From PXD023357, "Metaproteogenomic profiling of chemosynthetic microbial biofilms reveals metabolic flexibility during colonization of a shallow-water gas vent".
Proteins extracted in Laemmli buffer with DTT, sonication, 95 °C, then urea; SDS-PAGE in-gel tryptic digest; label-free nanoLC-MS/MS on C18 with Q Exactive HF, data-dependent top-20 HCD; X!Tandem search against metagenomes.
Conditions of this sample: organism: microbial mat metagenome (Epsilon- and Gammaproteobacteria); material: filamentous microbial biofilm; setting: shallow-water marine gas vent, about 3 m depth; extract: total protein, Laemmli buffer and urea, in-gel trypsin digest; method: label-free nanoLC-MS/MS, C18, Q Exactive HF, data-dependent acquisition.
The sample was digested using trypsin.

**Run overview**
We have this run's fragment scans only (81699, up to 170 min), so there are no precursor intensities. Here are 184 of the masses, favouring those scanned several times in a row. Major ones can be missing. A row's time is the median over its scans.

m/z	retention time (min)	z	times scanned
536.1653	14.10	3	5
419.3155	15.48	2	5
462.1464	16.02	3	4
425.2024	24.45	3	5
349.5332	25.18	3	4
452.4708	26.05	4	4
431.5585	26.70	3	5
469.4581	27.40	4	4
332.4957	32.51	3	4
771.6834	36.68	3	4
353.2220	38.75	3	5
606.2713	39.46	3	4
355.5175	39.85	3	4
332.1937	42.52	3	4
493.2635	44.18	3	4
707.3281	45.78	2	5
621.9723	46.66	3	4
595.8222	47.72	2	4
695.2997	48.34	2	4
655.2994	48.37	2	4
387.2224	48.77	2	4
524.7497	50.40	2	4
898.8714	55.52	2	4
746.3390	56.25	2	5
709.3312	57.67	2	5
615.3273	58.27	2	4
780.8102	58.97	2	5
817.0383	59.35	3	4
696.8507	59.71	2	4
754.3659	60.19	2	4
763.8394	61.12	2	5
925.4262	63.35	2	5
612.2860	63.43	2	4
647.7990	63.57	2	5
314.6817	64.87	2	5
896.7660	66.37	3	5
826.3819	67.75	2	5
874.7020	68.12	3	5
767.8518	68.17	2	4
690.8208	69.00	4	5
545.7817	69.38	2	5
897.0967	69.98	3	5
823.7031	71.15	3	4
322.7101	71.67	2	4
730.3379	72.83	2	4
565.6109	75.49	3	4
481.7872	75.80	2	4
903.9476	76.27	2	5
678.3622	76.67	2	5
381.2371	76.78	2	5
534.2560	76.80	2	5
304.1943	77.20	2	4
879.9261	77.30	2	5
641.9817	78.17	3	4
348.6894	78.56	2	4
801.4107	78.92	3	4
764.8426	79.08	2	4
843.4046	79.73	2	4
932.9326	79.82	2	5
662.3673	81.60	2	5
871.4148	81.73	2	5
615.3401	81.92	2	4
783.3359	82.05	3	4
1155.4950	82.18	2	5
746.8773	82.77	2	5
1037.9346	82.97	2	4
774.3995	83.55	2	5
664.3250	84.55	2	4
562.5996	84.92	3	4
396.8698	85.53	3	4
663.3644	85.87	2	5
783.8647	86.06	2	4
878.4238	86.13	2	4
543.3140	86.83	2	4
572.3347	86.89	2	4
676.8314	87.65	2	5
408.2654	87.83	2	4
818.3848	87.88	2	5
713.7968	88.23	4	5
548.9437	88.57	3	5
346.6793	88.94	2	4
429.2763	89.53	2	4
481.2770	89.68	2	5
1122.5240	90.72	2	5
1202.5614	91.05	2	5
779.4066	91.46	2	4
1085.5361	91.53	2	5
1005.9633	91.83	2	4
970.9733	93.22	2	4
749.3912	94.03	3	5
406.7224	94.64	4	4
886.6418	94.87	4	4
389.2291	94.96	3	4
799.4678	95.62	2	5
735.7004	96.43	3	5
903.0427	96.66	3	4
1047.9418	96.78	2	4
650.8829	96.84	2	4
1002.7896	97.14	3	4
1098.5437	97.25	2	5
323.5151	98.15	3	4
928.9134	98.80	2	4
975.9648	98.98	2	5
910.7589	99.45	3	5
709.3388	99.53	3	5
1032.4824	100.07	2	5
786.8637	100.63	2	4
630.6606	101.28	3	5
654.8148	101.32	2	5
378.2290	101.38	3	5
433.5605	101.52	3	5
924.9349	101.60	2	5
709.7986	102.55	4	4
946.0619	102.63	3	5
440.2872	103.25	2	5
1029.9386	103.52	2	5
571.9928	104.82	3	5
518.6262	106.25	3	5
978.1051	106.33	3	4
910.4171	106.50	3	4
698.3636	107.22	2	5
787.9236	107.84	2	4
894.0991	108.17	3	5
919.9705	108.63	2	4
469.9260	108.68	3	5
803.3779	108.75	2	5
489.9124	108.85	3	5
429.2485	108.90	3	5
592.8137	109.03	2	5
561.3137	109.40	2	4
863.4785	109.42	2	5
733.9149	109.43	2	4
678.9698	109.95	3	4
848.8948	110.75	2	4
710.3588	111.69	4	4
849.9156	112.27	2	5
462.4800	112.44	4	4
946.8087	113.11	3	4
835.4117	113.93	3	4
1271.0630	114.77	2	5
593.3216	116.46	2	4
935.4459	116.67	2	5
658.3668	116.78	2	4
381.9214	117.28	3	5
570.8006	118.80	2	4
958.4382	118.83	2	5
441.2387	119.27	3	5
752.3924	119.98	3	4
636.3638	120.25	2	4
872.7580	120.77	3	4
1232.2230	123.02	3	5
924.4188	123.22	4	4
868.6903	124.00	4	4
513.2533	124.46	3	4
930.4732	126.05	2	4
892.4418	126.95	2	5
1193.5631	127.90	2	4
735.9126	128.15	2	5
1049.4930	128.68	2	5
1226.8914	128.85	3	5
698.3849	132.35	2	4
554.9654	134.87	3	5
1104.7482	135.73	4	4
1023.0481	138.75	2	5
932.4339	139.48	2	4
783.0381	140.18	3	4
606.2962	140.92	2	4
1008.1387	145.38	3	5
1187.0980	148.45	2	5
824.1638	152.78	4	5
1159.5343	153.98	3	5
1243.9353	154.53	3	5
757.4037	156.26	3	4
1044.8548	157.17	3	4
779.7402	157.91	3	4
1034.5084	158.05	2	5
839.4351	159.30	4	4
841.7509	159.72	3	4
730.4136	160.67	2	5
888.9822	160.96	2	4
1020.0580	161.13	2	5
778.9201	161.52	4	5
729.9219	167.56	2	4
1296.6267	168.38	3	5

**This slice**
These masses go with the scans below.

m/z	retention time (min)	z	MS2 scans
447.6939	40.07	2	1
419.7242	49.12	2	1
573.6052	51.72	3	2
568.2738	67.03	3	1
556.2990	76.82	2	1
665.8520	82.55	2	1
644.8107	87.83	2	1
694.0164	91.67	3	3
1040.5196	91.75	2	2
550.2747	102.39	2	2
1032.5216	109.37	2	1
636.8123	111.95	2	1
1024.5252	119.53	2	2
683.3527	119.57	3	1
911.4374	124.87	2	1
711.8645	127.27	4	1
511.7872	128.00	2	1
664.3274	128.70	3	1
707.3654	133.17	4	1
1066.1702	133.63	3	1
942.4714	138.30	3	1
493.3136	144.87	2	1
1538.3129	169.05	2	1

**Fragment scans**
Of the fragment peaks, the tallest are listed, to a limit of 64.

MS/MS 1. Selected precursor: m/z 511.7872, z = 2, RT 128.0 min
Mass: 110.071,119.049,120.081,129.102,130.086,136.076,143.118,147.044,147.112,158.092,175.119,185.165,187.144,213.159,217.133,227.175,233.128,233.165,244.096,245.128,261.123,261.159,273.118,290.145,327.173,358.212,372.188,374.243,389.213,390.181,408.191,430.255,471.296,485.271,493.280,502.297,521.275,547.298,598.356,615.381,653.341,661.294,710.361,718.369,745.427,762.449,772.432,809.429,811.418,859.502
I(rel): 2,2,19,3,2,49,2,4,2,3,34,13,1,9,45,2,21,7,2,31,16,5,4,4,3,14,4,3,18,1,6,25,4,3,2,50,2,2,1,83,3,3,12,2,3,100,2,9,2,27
Labelled peaks:
m/z 175.119: y1 +R
m/z 290.145: y2 +D
m/z 389.213: y3 +V
m/z 502.297: y4 +L
m/z 615.381: y5 +L
m/z 762.449: y6 +F
m/z 859.502: y7 +P
m/z 430.255: y7²⁺
m/z 261.123: b2 +YP
m/z 408.191: b3 +F
m/z 521.275: b4 +L
m/z 158.092: y1-NH3
m/z 273.118: y2-NH3
m/z 372.188: y3-NH3
m/z 485.271: y4-NH3
m/z 598.356: y5-NH3
m/z 745.427: y6-NH3
m/z 390.181: b3-H2O
m/z 233.128: a2
m/z 493.280: a4
m/z 185.165: int LV-CO
m/z 213.159: int LV
m/z 217.133: int PF-CO
m/z 227.175: int LL
m/z 233.165: int FL-CO
m/z 245.128: int PF
m/z 261.159: int FL
m/z 358.212: int PFL
m/z 374.243: int FLL
m/z 471.296: int PFLL
m/z 120.081: F immonium
m/z 136.076: Y immonium
First choice: YPFLLVDR, probability 98%

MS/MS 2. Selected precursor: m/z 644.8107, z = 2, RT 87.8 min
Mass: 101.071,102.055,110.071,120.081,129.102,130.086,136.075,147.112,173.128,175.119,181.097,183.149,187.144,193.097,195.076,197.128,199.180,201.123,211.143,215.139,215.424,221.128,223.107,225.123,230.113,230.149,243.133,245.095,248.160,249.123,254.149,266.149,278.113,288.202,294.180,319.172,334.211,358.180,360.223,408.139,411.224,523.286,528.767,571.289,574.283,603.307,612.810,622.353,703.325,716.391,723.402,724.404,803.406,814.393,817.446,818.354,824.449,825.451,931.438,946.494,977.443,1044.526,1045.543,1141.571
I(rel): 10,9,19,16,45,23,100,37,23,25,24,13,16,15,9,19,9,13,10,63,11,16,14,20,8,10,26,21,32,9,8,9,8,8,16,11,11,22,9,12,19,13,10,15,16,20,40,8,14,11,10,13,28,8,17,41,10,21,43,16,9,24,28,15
Labelled peaks:
m/z 147.112: y1 +K
m/z 248.160: y2 +T
m/z 411.224: y3 +Y
m/z 574.283: y4 +Y
m/z 703.325: y5 +E
m/z 818.354: y6 +D
m/z 931.438: y7 +I
m/z 1044.526: y8 +L
m/z 1141.571: y9 +P
m/z 571.289: y9²⁺
m/z 245.095: b2 +M[Oxidation]P
m/z 358.180: b3 +L
m/z 129.102: y1-H2O
m/z 130.086: y1-NH3
m/z 230.149: y2-H2O
m/z 181.097: b2-CH4SO
m/z 294.180: b3-CH4SO
m/z 814.393: b7-CH4SO
m/z 612.810: parent-CH4SO²⁺
m/z 408.139: int DEY
m/z 102.055: E immonium
m/z 136.075: Y immonium
First choice: M[Oxidation]PLIDEYYTK, probability 99%

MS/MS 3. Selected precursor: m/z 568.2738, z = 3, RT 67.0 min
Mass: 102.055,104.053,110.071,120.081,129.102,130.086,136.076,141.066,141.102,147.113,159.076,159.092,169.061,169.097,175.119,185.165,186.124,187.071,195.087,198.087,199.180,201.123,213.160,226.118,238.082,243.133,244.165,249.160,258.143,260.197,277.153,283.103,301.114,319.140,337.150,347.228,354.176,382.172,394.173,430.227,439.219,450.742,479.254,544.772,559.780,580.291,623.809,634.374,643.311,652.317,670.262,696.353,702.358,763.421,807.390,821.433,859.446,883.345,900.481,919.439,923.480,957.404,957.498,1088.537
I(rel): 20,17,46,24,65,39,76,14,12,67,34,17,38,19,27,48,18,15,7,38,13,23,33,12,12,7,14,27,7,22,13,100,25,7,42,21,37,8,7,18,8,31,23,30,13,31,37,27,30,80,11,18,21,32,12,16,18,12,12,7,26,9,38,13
Labelled peaks:
m/z 147.113: y1 +K
m/z 260.197: y2 +L
m/z 347.228: y3 +S
m/z 634.374: y6 +SSL
m/z 763.421: y7 +E
m/z 900.481: y8 +H
m/z 450.742: y8²⁺
m/z 957.498: y9 +G
m/z 479.254: y9²⁺
m/z 1088.537: y10 +M
m/z 544.772: y10²⁺
m/z 580.291: y11²⁺ +A
m/z 623.809: y12²⁺ +S
m/z 652.317: y13²⁺ +G
m/z 187.071: b2 +EG
m/z 301.114: b3 +N
m/z 129.102: y1-H2O
m/z 130.086: y1-NH3
m/z 643.311: y13-H2O²⁺
m/z 169.061: b2-H2O
m/z 283.103: b3-H2O
m/z 382.172: b4-H2O
m/z 102.055: a1
m/z 159.076: a2
m/z 195.087: int GH
m/z 201.123: int SL
m/z 104.053: M immonium
m/z 110.071: H immonium
First choice: EGNVGSAMGHESSLSLK, probability 99%

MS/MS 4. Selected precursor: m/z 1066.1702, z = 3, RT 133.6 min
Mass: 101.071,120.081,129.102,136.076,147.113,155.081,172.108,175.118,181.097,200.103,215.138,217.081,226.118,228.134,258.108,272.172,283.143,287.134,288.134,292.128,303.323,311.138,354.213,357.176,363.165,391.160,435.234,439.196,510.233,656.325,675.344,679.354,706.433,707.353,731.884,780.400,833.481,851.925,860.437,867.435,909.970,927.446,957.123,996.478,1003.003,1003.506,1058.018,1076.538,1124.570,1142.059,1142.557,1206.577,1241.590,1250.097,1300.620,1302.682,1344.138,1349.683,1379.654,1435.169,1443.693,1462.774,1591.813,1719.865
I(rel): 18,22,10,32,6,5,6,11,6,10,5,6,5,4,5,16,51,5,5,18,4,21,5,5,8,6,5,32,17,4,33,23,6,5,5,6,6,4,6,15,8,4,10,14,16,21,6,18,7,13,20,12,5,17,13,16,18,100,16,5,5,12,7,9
Labelled peaks:
m/z 867.435: y7
m/z 1591.813: y14
m/z 1719.865: y15 +Q
m/z 860.437: y15²⁺
m/z 909.970: y16²⁺ +V
m/z 1003.003: y18²⁺ +GE
m/z 1076.538: y19²⁺ +F
m/z 1142.059: y20²⁺ +M
m/z 1206.577: y21²⁺ +E
m/z 1250.097: y22²⁺ +S
m/z 1300.620: y23²⁺ +T
m/z 1344.138: y24²⁺ +S
m/z 1379.654: y25²⁺ +A
m/z 1443.693: y26²⁺ +Q
m/z 311.138: b2 +FY
m/z 439.196: b3 +Q
m/z 510.233: b4 +A
m/z 851.925: y15-NH3²⁺
m/z 1241.590: y22-NH3²⁺
m/z 1435.169: y26-NH3²⁺
m/z 283.143: a2
m/z 172.108: int QA-CO
m/z 200.103: int QA
m/z 217.081: int SE
m/z 226.118: int PQ
m/z 228.134: int VQ
m/z 287.134: int QAS
m/z 292.128: int YQ
m/z 357.176: int EVQ
m/z 363.165: int YQA
m/z 101.071: Q immonium
m/z 120.081: F immonium
m/z 136.076: Y immonium
m/z 1003.506: y18²⁺+i
m/z 1142.557: y20²⁺+i
First choice: FYQASTSEMFGEVQAIPQVESTPFYPRS, probability 90%

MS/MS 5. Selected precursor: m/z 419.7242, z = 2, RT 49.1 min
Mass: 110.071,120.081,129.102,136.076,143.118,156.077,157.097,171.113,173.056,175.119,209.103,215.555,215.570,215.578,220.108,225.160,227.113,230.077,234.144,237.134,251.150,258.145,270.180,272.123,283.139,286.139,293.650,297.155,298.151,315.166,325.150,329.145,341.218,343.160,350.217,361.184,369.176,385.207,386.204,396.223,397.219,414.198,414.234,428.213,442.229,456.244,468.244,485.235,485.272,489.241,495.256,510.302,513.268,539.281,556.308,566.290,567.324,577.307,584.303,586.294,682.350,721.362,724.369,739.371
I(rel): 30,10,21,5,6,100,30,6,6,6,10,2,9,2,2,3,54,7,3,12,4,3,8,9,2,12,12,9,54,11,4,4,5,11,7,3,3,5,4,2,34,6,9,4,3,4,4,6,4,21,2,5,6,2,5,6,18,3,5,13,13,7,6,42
Labelled peaks:
m/z 156.077: y1 +H
m/z 227.113: y2 +A
m/z 298.151: y3 +A
m/z 397.219: y4 +V
m/z 510.302: y5 +L
m/z 567.324: y6 +G
m/z 682.350: y7 +D
m/z 739.371: y8 +G
m/z 157.097: b2 +VG
m/z 272.123: b3 +D
m/z 329.145: b4 +G
m/z 442.229: b5 +L
m/z 209.103: y2-H2O
m/z 721.362: y8-H2O
m/z 361.184: y8-H2O²⁺
m/z 129.102: a2
m/z 414.234: a5
m/z 143.118: int GL-CO
m/z 171.113: int GL
m/z 173.056: int GD
m/z 230.077: int GDG
m/z 270.180: int GLV
m/z 286.139: int DGL
m/z 341.218: int GLVA
m/z 343.160: int GDGL
m/z 385.207: int DGLV
m/z 110.071: H immonium
First choice: VGDGLVAAH, probability 65%; else VGDGIVAAH, probability 30%
Leucine and isoleucine cannot be told apart here.

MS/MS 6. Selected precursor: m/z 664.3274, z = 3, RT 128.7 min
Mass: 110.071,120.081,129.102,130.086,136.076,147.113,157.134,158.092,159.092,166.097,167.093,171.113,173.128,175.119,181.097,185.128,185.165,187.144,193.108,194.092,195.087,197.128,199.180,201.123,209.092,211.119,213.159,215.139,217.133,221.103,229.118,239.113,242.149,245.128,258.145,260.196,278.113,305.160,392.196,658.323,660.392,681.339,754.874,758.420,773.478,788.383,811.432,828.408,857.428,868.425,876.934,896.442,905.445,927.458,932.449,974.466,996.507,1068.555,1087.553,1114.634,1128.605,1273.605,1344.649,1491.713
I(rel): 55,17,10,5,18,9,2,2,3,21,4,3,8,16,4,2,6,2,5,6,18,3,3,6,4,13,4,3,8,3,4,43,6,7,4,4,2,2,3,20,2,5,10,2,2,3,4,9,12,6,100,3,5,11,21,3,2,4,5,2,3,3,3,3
Labelled peaks:
m/z 175.119: y1 +R
m/z 857.428: y6
m/z 681.339: y10²⁺
m/z 754.874: y11²⁺ +F
m/z 828.408: y12²⁺ +F
m/z 876.934: y13²⁺ +P
m/z 927.458: y14²⁺ +T
m/z 239.113: b2 +HT
m/z 158.092: y1-NH3
m/z 305.160: y2-NH3
m/z 996.507: y7-NH3
m/z 1273.605: y9-NH3
m/z 1344.649: y10-NH3
m/z 1491.713: y11-NH3
m/z 868.425: y13-NH3²⁺
m/z 221.103: b2-H2O
m/z 211.119: a2
m/z 658.323: parent-H2O³⁺
m/z 217.133: int PF-CO
m/z 245.128: int PF
m/z 278.113: int NY
m/z 392.196: int PFF
m/z 110.071: H immonium
m/z 120.081: F immonium
m/z 136.076: Y immonium
First choice: HTPFFANYRPQFYFR, probability 70%; else HTPFFQGYRPQFYFR, probability 20%
The evidence is split between these peptides.

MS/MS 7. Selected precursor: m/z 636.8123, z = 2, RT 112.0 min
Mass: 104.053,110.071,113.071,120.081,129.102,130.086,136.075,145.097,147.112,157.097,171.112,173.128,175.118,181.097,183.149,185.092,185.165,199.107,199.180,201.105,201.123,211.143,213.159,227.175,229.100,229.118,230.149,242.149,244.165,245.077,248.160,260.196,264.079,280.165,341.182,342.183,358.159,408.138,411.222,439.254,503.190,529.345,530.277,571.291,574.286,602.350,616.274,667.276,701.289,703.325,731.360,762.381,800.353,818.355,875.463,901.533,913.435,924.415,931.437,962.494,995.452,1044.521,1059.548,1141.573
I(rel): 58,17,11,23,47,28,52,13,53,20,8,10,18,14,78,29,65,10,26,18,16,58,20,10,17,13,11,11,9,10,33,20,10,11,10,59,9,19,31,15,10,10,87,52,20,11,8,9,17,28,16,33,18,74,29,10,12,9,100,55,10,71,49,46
Compared with scan 2, this peptide measures about 16.00 Da lighter. Shared peaks include scan 2's y3, y4, y5, y6, y7, y8, y9 and y9²⁺. Shifted by that mass: that scan's b2 to 229.100, b3 to 342.183.
Labelled peaks:
m/z 147.112: y1 +K
m/z 248.160: y2 +T
m/z 411.222: y3 +Y
m/z 574.286: y4 +Y
m/z 703.325: y5 +E
m/z 818.355: y6 +D
m/z 931.437: y7 +I
m/z 1044.521: y8 +L
m/z 1141.573: y9 +P
m/z 571.291: y9²⁺
m/z 229.100: b2 +MP
m/z 342.183: b3 +L
m/z 129.102: y1-H2O
m/z 130.086: y1-NH3
m/z 230.149: y2-H2O
m/z 913.435: y7-H2O
m/z 201.105: a2
m/z 183.149: int PL-CO
m/z 199.180: int LI-CO
m/z 201.123: int ID-CO
m/z 211.143: int PL
m/z 227.175: int LI
m/z 229.118: int ID
m/z 245.077: int DE
m/z 358.159: int IDE
m/z 408.138: int DEY
m/z 439.254: int PLID
m/z 731.360: int PLIDEY
m/z 104.053: M immonium
m/z 136.075: Y immonium
First choice: MPLIDEYYTK, probability 99%

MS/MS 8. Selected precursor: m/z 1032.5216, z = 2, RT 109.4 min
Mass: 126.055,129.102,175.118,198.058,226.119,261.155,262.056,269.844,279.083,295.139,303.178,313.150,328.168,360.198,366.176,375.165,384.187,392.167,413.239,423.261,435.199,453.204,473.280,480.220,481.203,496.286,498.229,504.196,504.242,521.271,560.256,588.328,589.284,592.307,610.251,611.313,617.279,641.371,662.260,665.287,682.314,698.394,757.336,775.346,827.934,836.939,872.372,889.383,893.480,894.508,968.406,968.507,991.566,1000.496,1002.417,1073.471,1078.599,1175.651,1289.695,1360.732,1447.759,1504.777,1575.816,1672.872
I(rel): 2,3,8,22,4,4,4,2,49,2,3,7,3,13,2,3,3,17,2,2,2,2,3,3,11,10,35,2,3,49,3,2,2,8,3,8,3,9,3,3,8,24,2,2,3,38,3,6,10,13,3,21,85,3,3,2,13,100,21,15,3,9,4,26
Labelled peaks:
m/z 175.118: y1 +R
m/z 303.178: y2 +Q
m/z 360.198: y3 +G
m/z 473.280: y4 +L
m/z 641.371: y6 +PA
m/z 698.394: y7 +G
m/z 894.508: y9 +PV
m/z 991.566: y10 +P
m/z 496.286: y10²⁺
m/z 1078.599: y11 +S
m/z 1175.651: y12 +P
m/z 588.328: y12²⁺
m/z 1289.695: y13 +N
m/z 1360.732: y14 +A
m/z 1447.759: y15 +S
m/z 1504.777: y16 +G
m/z 1575.816: y17 +A
m/z 1672.872: y18 +P
m/z 836.939: y18²⁺
m/z 893.480: y19²⁺ +I
m/z 279.083: b2 +MM[Oxidation]
m/z 392.167: b3 +I
m/z 560.256: b5 +PA
m/z 617.279: b6 +G
m/z 775.346: b8 +SA
m/z 889.383: b9 +N
m/z 1073.471: b11 +PS
m/z 827.934: y18-H2O²⁺
m/z 328.168: b3-CH4SO
m/z 757.336: b8-H2O
m/z 589.284: a6
m/z 226.119: int PAG
m/z 313.150: int PAGS
m/z 384.187: int PAGSA
m/z 498.229: int PAGSAN
First choice: MM[Oxidation]IPAGSANPSPPVGPALGQR, probability 75%; else M[Oxidation]MIPAGSANPSPPVGPALGQR, probability 25%
Positional isomers that this scan does not fully resolve.

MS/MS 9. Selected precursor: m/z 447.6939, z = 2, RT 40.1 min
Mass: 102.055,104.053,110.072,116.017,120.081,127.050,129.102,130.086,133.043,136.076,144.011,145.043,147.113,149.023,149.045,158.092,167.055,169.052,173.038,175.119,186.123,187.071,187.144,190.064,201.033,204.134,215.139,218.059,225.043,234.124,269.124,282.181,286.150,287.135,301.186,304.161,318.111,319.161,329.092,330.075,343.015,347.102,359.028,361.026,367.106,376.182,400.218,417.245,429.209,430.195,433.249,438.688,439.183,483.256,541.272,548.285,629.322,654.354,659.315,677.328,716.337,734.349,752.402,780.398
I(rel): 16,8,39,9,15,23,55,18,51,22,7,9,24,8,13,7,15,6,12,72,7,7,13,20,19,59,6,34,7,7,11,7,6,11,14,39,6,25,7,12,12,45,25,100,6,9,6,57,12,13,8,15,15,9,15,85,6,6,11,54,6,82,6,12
Labelled peaks:
m/z 175.119: y1 +R
m/z 304.161: y2 +E
m/z 417.245: y3 +I
m/z 548.285: y4 +M
m/z 677.328: y5 +E
m/z 734.349: y6 +G
m/z 218.059: b2 +C[Carbamidomethyl]G
m/z 347.102: b3 +E
m/z 158.092: y1-NH3
m/z 286.150: y2-H2O
m/z 287.135: y2-NH3
m/z 400.218: y3-NH3
m/z 659.315: y5-H2O
m/z 716.337: y6-H2O
m/z 329.092: b3-H2O
m/z 133.043: a1
m/z 190.064: a2
m/z 438.688: parent-H2O²⁺
m/z 439.183: parent-NH3²⁺
m/z 187.071: int GE
m/z 318.111: int GEM
m/z 102.055: E immonium
m/z 104.053: M immonium
First choice: C[Carbamidomethyl]GEMIER, probability 99%

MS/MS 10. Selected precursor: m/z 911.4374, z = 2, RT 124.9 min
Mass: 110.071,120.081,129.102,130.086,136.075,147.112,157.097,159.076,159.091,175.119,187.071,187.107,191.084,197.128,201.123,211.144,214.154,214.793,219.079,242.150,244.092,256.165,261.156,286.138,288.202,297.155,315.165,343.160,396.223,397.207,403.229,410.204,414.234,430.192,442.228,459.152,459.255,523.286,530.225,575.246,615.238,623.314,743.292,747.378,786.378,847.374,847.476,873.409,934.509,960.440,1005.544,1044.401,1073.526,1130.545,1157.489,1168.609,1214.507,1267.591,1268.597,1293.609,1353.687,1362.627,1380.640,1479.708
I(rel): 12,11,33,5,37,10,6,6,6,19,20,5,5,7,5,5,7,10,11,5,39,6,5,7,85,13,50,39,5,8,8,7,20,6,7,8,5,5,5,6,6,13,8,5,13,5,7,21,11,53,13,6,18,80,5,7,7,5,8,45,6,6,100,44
Labelled peaks:
m/z 175.119: y1 +R
m/z 288.202: y2 +I
m/z 403.229: y3 +D
m/z 623.314: y5 +GY
m/z 786.378: y6 +Y
m/z 873.409: y7 +S
m/z 960.440: y8 +S
m/z 1073.526: y9 +L
m/z 1130.545: y10 +G
m/z 1293.609: y11 +Y
m/z 1380.640: y12 +S
m/z 1479.708: y13 +V
m/z 187.071: b2 +GE
m/z 244.092: b3 +G
m/z 343.160: b4 +V
m/z 442.228: b5 +V
m/z 1362.627: y12-H2O
m/z 159.076: a2
m/z 315.165: a4
m/z 414.234: a5
m/z 129.102: int GV-CO
m/z 157.097: int GV
m/z 187.107: int VS
m/z 201.123: int LS
m/z 256.165: int GVV
m/z 286.138: int EGV
m/z 136.075: Y immonium
First choice: GEGVVSYGLSSYGYDIR, probability 99%

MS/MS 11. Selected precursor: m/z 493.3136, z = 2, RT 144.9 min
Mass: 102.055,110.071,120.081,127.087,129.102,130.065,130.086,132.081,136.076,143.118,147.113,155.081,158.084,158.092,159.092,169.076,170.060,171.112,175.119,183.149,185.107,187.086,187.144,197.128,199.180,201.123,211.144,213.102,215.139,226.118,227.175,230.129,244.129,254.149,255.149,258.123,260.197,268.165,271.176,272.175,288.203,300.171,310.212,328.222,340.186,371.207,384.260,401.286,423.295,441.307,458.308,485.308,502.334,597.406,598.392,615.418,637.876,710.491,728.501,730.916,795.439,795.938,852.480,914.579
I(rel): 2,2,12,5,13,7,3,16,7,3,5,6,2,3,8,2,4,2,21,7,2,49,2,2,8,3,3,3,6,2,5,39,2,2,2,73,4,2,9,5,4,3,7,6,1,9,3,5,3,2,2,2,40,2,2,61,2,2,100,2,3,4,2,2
Labelled peaks:
m/z 175.119: y1 +R
m/z 288.203: y2 +L
m/z 401.286: y3 +I
m/z 502.334: y4 +T
m/z 615.418: y5 +I
m/z 728.501: y6 +L
m/z 914.579: y7 +W
m/z 258.123: b2 +AW
m/z 371.207: b3 +L
m/z 158.092: y1-NH3
m/z 271.176: y2-NH3
m/z 384.260: y3-NH3
m/z 485.308: y4-NH3
m/z 597.406: y5-H2O
m/z 598.392: y5-NH3
m/z 710.491: y6-H2O
m/z 230.129: a2
m/z 187.144: int IT-CO
m/z 197.128: int IT-H2O
m/z 199.180: int LI-CO
m/z 215.139: int IT
m/z 227.175: int LI
m/z 272.175: int WL-CO
m/z 300.171: int WL
m/z 310.212: int LIT-H2O
m/z 328.222: int LIT
m/z 441.307: int LITI
m/z 159.092: W immonium
First choice: AWLITILR, probability 98%

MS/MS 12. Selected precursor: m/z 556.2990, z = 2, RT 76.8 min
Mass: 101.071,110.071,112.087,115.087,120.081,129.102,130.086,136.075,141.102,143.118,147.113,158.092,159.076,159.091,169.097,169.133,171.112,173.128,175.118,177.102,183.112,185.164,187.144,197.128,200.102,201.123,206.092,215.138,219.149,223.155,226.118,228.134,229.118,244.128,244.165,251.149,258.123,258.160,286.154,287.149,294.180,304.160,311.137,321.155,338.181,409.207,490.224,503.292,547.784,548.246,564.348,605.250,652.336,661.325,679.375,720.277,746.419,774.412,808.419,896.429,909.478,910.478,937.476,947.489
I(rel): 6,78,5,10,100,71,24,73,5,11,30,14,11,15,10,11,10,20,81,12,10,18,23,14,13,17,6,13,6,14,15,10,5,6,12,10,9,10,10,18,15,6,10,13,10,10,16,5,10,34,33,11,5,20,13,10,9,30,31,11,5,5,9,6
Labelled peaks:
m/z 175.118: y1 +R
m/z 338.181: y2 +Y
m/z 564.348: y4 +LL
m/z 679.375: y5 +D
m/z 808.419: y6 +E
m/z 548.246: b4
m/z 661.325: b5 +L
m/z 774.412: b6 +L
m/z 937.476: b7 +Y
m/z 158.092: y1-NH3
m/z 321.155: y2-NH3
m/z 947.489: y7-NH3
m/z 287.149: b2-NH3
m/z 746.419: a6
m/z 909.478: a7
m/z 547.784: parent-NH3²⁺
m/z 201.123: int DL-CO
m/z 229.118: int DL
m/z 112.087: R-NH3 immonium
m/z 120.081: F immonium
m/z 136.075: Y immonium
m/z 910.478: a7+i
First choice: FREDLLYR, probability 95%

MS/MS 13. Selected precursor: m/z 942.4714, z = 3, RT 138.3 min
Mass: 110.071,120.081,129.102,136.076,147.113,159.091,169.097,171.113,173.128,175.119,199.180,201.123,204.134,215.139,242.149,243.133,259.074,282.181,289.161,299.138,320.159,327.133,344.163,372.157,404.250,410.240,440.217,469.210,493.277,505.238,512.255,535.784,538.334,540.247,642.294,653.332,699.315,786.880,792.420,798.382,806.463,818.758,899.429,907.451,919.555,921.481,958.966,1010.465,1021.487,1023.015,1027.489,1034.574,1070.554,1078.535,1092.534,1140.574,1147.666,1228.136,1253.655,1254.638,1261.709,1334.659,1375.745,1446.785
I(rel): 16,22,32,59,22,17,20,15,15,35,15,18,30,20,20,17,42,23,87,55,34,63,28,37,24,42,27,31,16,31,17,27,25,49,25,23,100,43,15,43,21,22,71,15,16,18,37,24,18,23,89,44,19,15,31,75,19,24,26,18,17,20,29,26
Labelled peaks:
m/z 175.119: y1 +R
m/z 289.161: y2 +N
m/z 505.238: y4 +TD
m/z 642.294: y5 +H
m/z 699.315: y6 +G
m/z 798.382: y7 +V
m/z 899.429: y8 +T
m/z 1027.489: y9 +Q
m/z 1140.574: y10 +I
m/z 1253.655: y11 +I
m/z 958.966: y17²⁺
m/z 1023.015: y18²⁺ +K
m/z 818.758: y22³⁺
m/z 259.074: b2 +[Gln->pyro-Glu]-QM[Oxidation]
m/z 372.157: b3 +I
m/z 469.210: b4 +P
m/z 540.247: b5 +A
m/z 653.332: b6 +L
m/z 786.880: b14²⁺
m/z 1010.465: y9-NH3
m/z 1078.535: y19-NH3²⁺
m/z 344.163: a3
m/z 512.255: a5
m/z 169.097: int PA
m/z 173.128: int TV-CO
m/z 201.123: int TV
m/z 242.149: int LQ
m/z 282.181: int IPA
m/z 410.240: int PALQ
m/z 538.334: int PALQK
m/z 110.071: H immonium
m/z 136.076: Y immonium
First choice: [Gln->pyro-Glu]-QM[Oxidation]IPALQKPSYANMIIQTVGHTDNR, probability 99%

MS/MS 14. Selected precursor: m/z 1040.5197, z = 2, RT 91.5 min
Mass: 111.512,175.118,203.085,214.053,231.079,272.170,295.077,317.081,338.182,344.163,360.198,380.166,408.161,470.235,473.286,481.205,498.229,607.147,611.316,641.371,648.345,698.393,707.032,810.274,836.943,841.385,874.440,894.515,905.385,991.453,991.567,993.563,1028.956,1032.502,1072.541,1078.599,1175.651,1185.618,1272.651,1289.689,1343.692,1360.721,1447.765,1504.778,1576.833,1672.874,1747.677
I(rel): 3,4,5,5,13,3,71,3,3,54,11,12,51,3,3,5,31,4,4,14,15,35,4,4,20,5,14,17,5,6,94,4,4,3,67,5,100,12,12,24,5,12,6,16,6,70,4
Labelled peaks:
m/z 175.118: y1 +R
m/z 360.198: y3 +GQ
m/z 473.286: y4 +L
m/z 641.371: y6 +PA
m/z 698.393: y7 +G
m/z 894.515: y9 +PV
m/z 991.567: y10 +P
m/z 1078.599: y11 +S
m/z 1175.651: y12 +P
m/z 1289.689: y13 +N
m/z 1360.721: y14 +A
m/z 1447.765: y15 +S
m/z 1504.778: y16 +G
m/z 1672.874: y18 +PA
m/z 836.943: y18²⁺
m/z 295.077: b2 +M[Oxidation]M[Oxidation]
m/z 408.161: b3 +I
m/z 905.385: b9
m/z 1343.692: y14-NH3
m/z 231.079: b2-CH4SO
m/z 344.163: b3-CH4SO
m/z 841.385: b9-CH4SO
m/z 380.166: a3
m/z 498.229: int PAGSAN
First choice: M[Oxidation]M[Oxidation]IPAGSANPSPPVGPALGQR, probability 99%

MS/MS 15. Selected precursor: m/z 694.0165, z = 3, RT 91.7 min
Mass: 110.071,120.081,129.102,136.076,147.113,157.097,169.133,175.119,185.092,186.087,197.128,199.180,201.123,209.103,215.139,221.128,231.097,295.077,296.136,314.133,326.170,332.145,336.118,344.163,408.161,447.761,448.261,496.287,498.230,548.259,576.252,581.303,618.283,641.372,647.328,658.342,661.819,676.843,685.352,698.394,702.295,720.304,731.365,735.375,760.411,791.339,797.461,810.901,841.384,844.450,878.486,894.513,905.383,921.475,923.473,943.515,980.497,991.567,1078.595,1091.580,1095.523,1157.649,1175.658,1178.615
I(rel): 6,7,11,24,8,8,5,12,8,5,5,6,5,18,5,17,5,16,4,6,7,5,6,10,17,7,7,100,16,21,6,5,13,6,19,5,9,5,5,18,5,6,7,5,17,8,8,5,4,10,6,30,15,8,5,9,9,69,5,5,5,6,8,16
Same neutral mass as scan 14, in a different charge state and at about the same time. The peaks in common include scan 14's b9, y1, y6, y7, y9, y10, y11 and y12.
Labelled peaks:
m/z 175.119: y1 +R
m/z 641.372: y6
m/z 698.394: y7 +G
m/z 797.461: y8 +V
m/z 894.513: y9 +P
m/z 447.761: y9²⁺
m/z 991.567: y10 +P
m/z 496.287: y10²⁺
m/z 1078.595: y11 +S
m/z 1175.658: y12 +P
m/z 295.077: b2 +M[Oxidation]M[Oxidation]
m/z 408.161: b3 +I
m/z 576.252: b5 +PA
m/z 720.304: b7 +GS
m/z 791.339: b8 +A
m/z 905.383: b9 +N
m/z 1157.649: y12-H2O
m/z 344.163: b3-CH4SO
m/z 702.295: b7-H2O
m/z 841.384: b9-CH4SO
m/z 548.259: a5
m/z 129.102: int VG-CO
m/z 157.097: int VG
m/z 169.133: int PV-CO
m/z 185.092: int PS
m/z 186.087: int AN
m/z 197.128: int PV
m/z 498.230: int PAGSAN
m/z 448.261: y9²⁺+i
First choice: M[Oxidation]M[Oxidation]IPAGSANPSPPVGPALGQR, probability 99%

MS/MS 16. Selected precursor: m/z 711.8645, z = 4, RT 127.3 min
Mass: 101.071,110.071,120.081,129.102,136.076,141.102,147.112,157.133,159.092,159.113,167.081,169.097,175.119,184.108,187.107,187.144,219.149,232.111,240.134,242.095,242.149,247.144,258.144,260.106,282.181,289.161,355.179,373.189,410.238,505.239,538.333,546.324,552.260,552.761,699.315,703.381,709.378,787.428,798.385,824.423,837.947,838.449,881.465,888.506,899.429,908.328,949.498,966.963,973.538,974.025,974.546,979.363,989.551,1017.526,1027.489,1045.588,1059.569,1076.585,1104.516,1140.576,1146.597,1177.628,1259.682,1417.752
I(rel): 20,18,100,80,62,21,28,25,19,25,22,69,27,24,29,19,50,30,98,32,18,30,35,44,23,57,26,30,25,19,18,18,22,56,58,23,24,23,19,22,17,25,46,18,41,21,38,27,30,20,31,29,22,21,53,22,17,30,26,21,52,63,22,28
Labelled peaks:
m/z 175.119: y1 +R
m/z 289.161: y2 +N
m/z 505.239: y4 +TD
m/z 699.315: y6 +GH
m/z 798.385: y7 +V
m/z 899.429: y8 +T
m/z 1027.489: y9 +Q
m/z 1140.576: y10 +I
m/z 966.963: y17²⁺
m/z 260.106: b2 +QM
m/z 373.189: b3 +I
m/z 242.095: b2-H2O
m/z 355.179: b3-H2O
m/z 989.551: b9-H2O
m/z 1076.585: b10-H2O
m/z 101.071: a1
m/z 232.111: a2
m/z 240.134: int TVG-H2O
m/z 258.144: int TVG
m/z 282.181: int IPA
m/z 410.238: int PALQ
m/z 538.333: int PALQK
m/z 110.071: H immonium
m/z 136.076: Y immonium
First choice: QMIPALQKPSYANM[Oxidation]IIQTVGHTDNR as its M+2 isotope, probability 90%

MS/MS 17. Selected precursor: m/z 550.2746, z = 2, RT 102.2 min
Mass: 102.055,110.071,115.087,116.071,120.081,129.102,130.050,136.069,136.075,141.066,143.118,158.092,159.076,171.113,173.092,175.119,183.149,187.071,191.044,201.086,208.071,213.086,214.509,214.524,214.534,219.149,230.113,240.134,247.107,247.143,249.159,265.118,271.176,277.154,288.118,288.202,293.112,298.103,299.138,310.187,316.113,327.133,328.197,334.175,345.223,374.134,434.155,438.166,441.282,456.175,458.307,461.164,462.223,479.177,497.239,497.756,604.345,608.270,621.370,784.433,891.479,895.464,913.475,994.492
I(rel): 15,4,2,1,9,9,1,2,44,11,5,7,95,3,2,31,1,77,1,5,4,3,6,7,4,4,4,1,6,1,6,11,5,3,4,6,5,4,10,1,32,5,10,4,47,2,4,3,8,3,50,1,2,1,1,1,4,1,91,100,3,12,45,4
Labelled peaks: -
First choice: no peptide assigned

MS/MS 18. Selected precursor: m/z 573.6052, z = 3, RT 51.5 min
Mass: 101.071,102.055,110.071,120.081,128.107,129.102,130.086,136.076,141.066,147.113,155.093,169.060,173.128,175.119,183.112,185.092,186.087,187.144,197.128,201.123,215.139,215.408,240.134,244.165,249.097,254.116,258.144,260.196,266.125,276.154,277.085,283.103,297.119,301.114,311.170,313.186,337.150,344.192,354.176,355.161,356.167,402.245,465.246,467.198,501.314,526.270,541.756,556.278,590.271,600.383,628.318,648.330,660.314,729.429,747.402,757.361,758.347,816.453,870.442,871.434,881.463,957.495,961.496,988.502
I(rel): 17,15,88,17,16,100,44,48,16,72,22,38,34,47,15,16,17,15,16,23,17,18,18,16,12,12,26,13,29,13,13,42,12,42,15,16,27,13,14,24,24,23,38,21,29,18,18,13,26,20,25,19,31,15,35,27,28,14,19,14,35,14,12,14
Compared with scan 3, this peptide measures about 15.99 Da heavier. The peaks in common include scan 3's b3, y1, y2 and y9. Shifted by that mass, divided by the ion's charge: scan 3's y13²⁺ to 660.314.
Labelled peaks:
m/z 147.113: y1 +K
m/z 260.196: y2 +L
m/z 957.495: y9
m/z 660.314: y13²⁺
m/z 301.114: b3 +EGN
m/z 129.102: y1-H2O
m/z 130.086: y1-NH3
m/z 628.318: y13-CH4SO²⁺
m/z 169.060: b2-H2O
m/z 283.103: b3-H2O
m/z 102.055: a1
m/z 110.071: H immonium
First choice: EGNVGSAM[Oxidation]GHESSLSLK, probability 90%

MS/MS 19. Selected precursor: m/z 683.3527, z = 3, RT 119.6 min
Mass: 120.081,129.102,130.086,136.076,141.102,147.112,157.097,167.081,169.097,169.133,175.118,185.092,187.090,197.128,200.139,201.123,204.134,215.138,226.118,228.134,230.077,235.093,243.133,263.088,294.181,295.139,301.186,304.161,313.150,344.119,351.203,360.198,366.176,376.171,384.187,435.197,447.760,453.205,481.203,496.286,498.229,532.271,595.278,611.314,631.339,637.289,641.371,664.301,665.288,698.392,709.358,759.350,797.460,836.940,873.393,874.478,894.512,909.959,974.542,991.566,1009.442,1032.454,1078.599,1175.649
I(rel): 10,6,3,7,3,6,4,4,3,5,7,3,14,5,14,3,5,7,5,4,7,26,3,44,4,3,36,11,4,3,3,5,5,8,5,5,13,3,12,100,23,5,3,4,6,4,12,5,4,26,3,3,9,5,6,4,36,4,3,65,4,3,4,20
Compared with scan 14, this peptide measures about 31.99 Da lighter. Shared peaks include that scan's y3, y6, y7, y9, y10, y11, y12 and y18²⁺. Shifted by that mass: that scan's b2 to 263.088, b3 to 376.171, b9 to 873.393.
Labelled peaks:
m/z 175.118: y1 +R
m/z 360.198: y3 +GQ
m/z 641.371: y6 +PAL
m/z 698.392: y7 +G
m/z 797.460: y8 +V
m/z 894.512: y9 +P
m/z 447.760: y9²⁺
m/z 991.566: y10 +P
m/z 496.286: y10²⁺
m/z 1078.599: y11 +S
m/z 1175.649: y12 +P
m/z 836.940: y18²⁺
m/z 263.088: b2 +MM
m/z 376.171: b3 +I
m/z 759.350: b8
m/z 873.393: b9 +N
m/z 974.542: y10-NH3
m/z 235.093: a2
m/z 129.102: int VG-CO
m/z 141.102: int PA-CO
m/z 157.097: int VG
m/z 167.081: int PS-H2O
m/z 169.097: int PA
m/z 169.133: int PV-CO
m/z 185.092: int PS
m/z 197.128: int PV
m/z 226.118: int PAG
m/z 294.181: int PPV
m/z 313.150: int PAGS
m/z 351.203: int PPVG
m/z 384.187: int PAGSA
m/z 498.229: int PAGSAN
First choice: MMIPAGSANPSPPVGPALGQR, probability 99%

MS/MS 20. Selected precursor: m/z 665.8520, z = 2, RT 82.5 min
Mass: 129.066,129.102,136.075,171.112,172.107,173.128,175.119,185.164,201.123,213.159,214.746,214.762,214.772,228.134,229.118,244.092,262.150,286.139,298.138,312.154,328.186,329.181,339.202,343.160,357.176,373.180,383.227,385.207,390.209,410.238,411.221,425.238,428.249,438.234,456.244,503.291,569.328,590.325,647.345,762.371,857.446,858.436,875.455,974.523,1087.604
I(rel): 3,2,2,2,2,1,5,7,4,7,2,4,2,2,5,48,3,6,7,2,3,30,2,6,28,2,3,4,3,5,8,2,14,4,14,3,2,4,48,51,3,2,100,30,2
Labelled peaks:
m/z 175.119: y1 +R
m/z 262.150: y2 +S
m/z 390.209: y3 +Q
m/z 503.291: y4 +I
m/z 590.325: y5 +S
m/z 647.345: y6 +G
m/z 762.371: y7 +D
m/z 875.455: y8 +I
m/z 438.234: y8²⁺
m/z 974.523: y9 +V
m/z 1087.604: y10 +L
m/z 129.066: b2 +AG
m/z 244.092: b3 +D
m/z 357.176: b4 +L
m/z 456.244: b5 +V
m/z 569.328: b6 +I
m/z 373.180: y3-NH3
m/z 857.446: y8-H2O
m/z 858.436: y8-NH3
m/z 329.181: a4
m/z 428.249: a5
m/z 173.128: int SI-CO
m/z 185.164: int LV-CO
m/z 201.123: int SI
m/z 213.159: int LV
m/z 229.118: int DL
m/z 286.139: int GDL
m/z 328.186: int DLV
m/z 385.207: int GDLV
First choice: AGDLVIDGSIQSR, probability 99%

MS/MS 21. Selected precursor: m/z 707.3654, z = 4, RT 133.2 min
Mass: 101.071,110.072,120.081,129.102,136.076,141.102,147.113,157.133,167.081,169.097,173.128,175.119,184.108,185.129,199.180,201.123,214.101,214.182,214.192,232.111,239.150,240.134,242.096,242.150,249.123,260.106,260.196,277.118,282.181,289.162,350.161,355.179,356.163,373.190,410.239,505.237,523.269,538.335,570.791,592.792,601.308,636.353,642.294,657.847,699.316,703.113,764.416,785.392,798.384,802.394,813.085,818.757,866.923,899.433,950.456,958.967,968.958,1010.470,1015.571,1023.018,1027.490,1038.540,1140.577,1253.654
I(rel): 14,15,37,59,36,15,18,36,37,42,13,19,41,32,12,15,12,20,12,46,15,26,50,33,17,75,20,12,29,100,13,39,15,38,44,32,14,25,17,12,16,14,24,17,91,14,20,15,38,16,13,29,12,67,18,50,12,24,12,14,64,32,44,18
Compared with scan 13, this peptide measures about 1.04 Da heavier. The peaks in common include that scan's y7, y8, y9, y10, y11, y17²⁺, y18²⁺ and y22³⁺. Shifted by that mass: scan 13's b3 to 373.190.
Labelled peaks:
m/z 175.119: y1 +R
m/z 289.162: y2 +N
m/z 505.237: y4 +TD
m/z 642.294: y5 +H
m/z 699.316: y6 +G
m/z 350.161: y6²⁺
m/z 798.384: y7 +V
m/z 899.433: y8 +T
m/z 1027.490: y9 +Q
m/z 1140.577: y10 +I
m/z 570.791: y10²⁺
m/z 1253.654: y11 +I
m/z 785.392: y14²⁺ +ANM
m/z 866.923: y15²⁺ +Y
m/z 958.967: y17²⁺ +PS
m/z 1023.018: y18²⁺ +K
m/z 818.757: y22³⁺
m/z 260.106: b2 +QM
m/z 373.190: b3 +I
m/z 1010.470: y9-NH3
m/z 950.456: y17-NH3²⁺
m/z 242.096: b2-H2O
m/z 355.179: b3-H2O
m/z 356.163: b3-NH3
m/z 523.269: b5-H2O
m/z 636.353: b6-H2O
m/z 764.416: b7-H2O
m/z 101.071: a1
m/z 232.111: a2
m/z 703.113: parent-NH3⁴⁺
m/z 141.102: int PA-CO
m/z 157.133: int AL-CO
m/z 169.097: int PA
m/z 173.128: int TV-CO
m/z 185.129: int AL
m/z 201.123: int TV
m/z 242.150: int LQ
m/z 282.181: int IPA
m/z 410.239: int PALQ
m/z 538.335: int PALQK
m/z 110.072: H immonium
m/z 136.076: Y immonium
First choice: QMIPALQKPSYANMIIQTVGHTDNR, probability 99%

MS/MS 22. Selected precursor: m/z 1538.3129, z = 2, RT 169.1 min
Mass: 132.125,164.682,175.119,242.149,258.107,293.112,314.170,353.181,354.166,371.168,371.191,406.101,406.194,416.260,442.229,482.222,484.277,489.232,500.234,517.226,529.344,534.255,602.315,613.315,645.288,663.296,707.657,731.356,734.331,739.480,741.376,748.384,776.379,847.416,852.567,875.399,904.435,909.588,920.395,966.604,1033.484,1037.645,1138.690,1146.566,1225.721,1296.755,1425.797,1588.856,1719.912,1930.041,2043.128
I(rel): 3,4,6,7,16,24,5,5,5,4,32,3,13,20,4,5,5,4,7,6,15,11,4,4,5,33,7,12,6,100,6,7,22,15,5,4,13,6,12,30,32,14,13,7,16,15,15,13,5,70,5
Labelled peaks: -
First choice: unassigned

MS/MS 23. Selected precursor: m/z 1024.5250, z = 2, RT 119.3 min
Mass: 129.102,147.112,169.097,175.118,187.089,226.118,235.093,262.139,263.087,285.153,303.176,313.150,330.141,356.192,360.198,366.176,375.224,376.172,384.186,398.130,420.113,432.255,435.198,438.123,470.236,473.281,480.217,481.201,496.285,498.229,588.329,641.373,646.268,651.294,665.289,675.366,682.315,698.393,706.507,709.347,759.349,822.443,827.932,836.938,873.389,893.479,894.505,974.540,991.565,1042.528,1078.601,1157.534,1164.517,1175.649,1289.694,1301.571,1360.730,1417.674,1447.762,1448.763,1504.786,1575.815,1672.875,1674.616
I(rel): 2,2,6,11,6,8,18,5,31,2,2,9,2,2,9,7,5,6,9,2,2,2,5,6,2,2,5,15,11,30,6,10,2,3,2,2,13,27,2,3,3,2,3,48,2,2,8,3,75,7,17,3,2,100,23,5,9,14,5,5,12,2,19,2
The same neutral mass as scan 19, at another charge and at about the same time. Recurring here: scan 19's y6, y7, y9, y10, y10²⁺, y11, y12 and y18²⁺.
Labelled peaks:
m/z 175.118: y1 +R
m/z 303.176: y2 +Q
m/z 360.198: y3 +G
m/z 473.281: y4 +L
m/z 641.373: y6 +PA
m/z 698.393: y7 +G
m/z 894.505: y9 +PV
m/z 991.565: y10 +P
m/z 496.285: y10²⁺
m/z 1078.601: y11 +S
m/z 1175.649: y12 +P
m/z 588.329: y12²⁺
m/z 1289.694: y13 +N
m/z 1360.730: y14 +A
m/z 1447.762: y15 +S
m/z 1504.786: y16 +G
m/z 1575.815: y17 +A
m/z 1672.875: y18 +P
m/z 836.938: y18²⁺
m/z 893.479: y19²⁺ +I
m/z 263.087: b2 +MM
m/z 376.172: b3 +I
m/z 759.349: b8
m/z 873.389: b9 +N
m/z 974.540: y10-NH3
m/z 827.932: y18-H2O²⁺
m/z 235.093: a2
m/z 169.097: int PA
m/z 226.118: int PAG
m/z 313.150: int PAGS
m/z 330.141: int GSAN
m/z 384.186: int PAGSA
m/z 498.229: int PAGSAN
m/z 1448.763: y15+i
First choice: MMIPAGSANPSPPVGPALGQR, probability 99%

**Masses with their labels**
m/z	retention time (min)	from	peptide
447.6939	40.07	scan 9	C[Carbamidomethyl]GEMIER
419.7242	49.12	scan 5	VGDGLVAAH (I or L uncertain)
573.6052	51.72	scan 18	EGNVGSAM[Oxidation]GHESSLSLK
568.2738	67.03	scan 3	EGNVGSAMGHESSLSLK
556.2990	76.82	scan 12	FREDLLYR
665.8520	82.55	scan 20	AGDLVIDGSIQSR
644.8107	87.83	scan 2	M[Oxidation]PLIDEYYTK
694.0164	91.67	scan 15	M[Oxidation]M[Oxidation]IPAGSANPSPPVGPALGQR
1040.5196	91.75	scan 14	M[Oxidation]M[Oxidation]IPAGSANPSPPVGPALGQR
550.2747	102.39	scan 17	unassigned
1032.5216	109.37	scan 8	MM[Oxidation]IPAGSANPSPPVGPALGQR (site uncertain)
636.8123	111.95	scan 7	MPLIDEYYTK
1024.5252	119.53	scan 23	MMIPAGSANPSPPVGPALGQR
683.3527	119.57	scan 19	MMIPAGSANPSPPVGPALGQR
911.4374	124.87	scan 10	GEGVVSYGLSSYGYDIR
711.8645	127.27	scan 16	QMIPALQKPSYANM[Oxidation]IIQTVGHTDNR as its M+2 isotope
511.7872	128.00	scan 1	YPFLLVDR
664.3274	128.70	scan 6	HTPFFANYRPQFYFR (uncertain)
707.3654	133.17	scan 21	QMIPALQKPSYANMIIQTVGHTDNR
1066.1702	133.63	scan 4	FYQASTSEMFGEVQAIPQVESTPFYPRS
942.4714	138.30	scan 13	[Gln->pyro-Glu]-QM[Oxidation]IPALQKPSYANMIIQTVGHTDNR
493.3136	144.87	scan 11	AWLITILR
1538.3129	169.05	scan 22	unassigned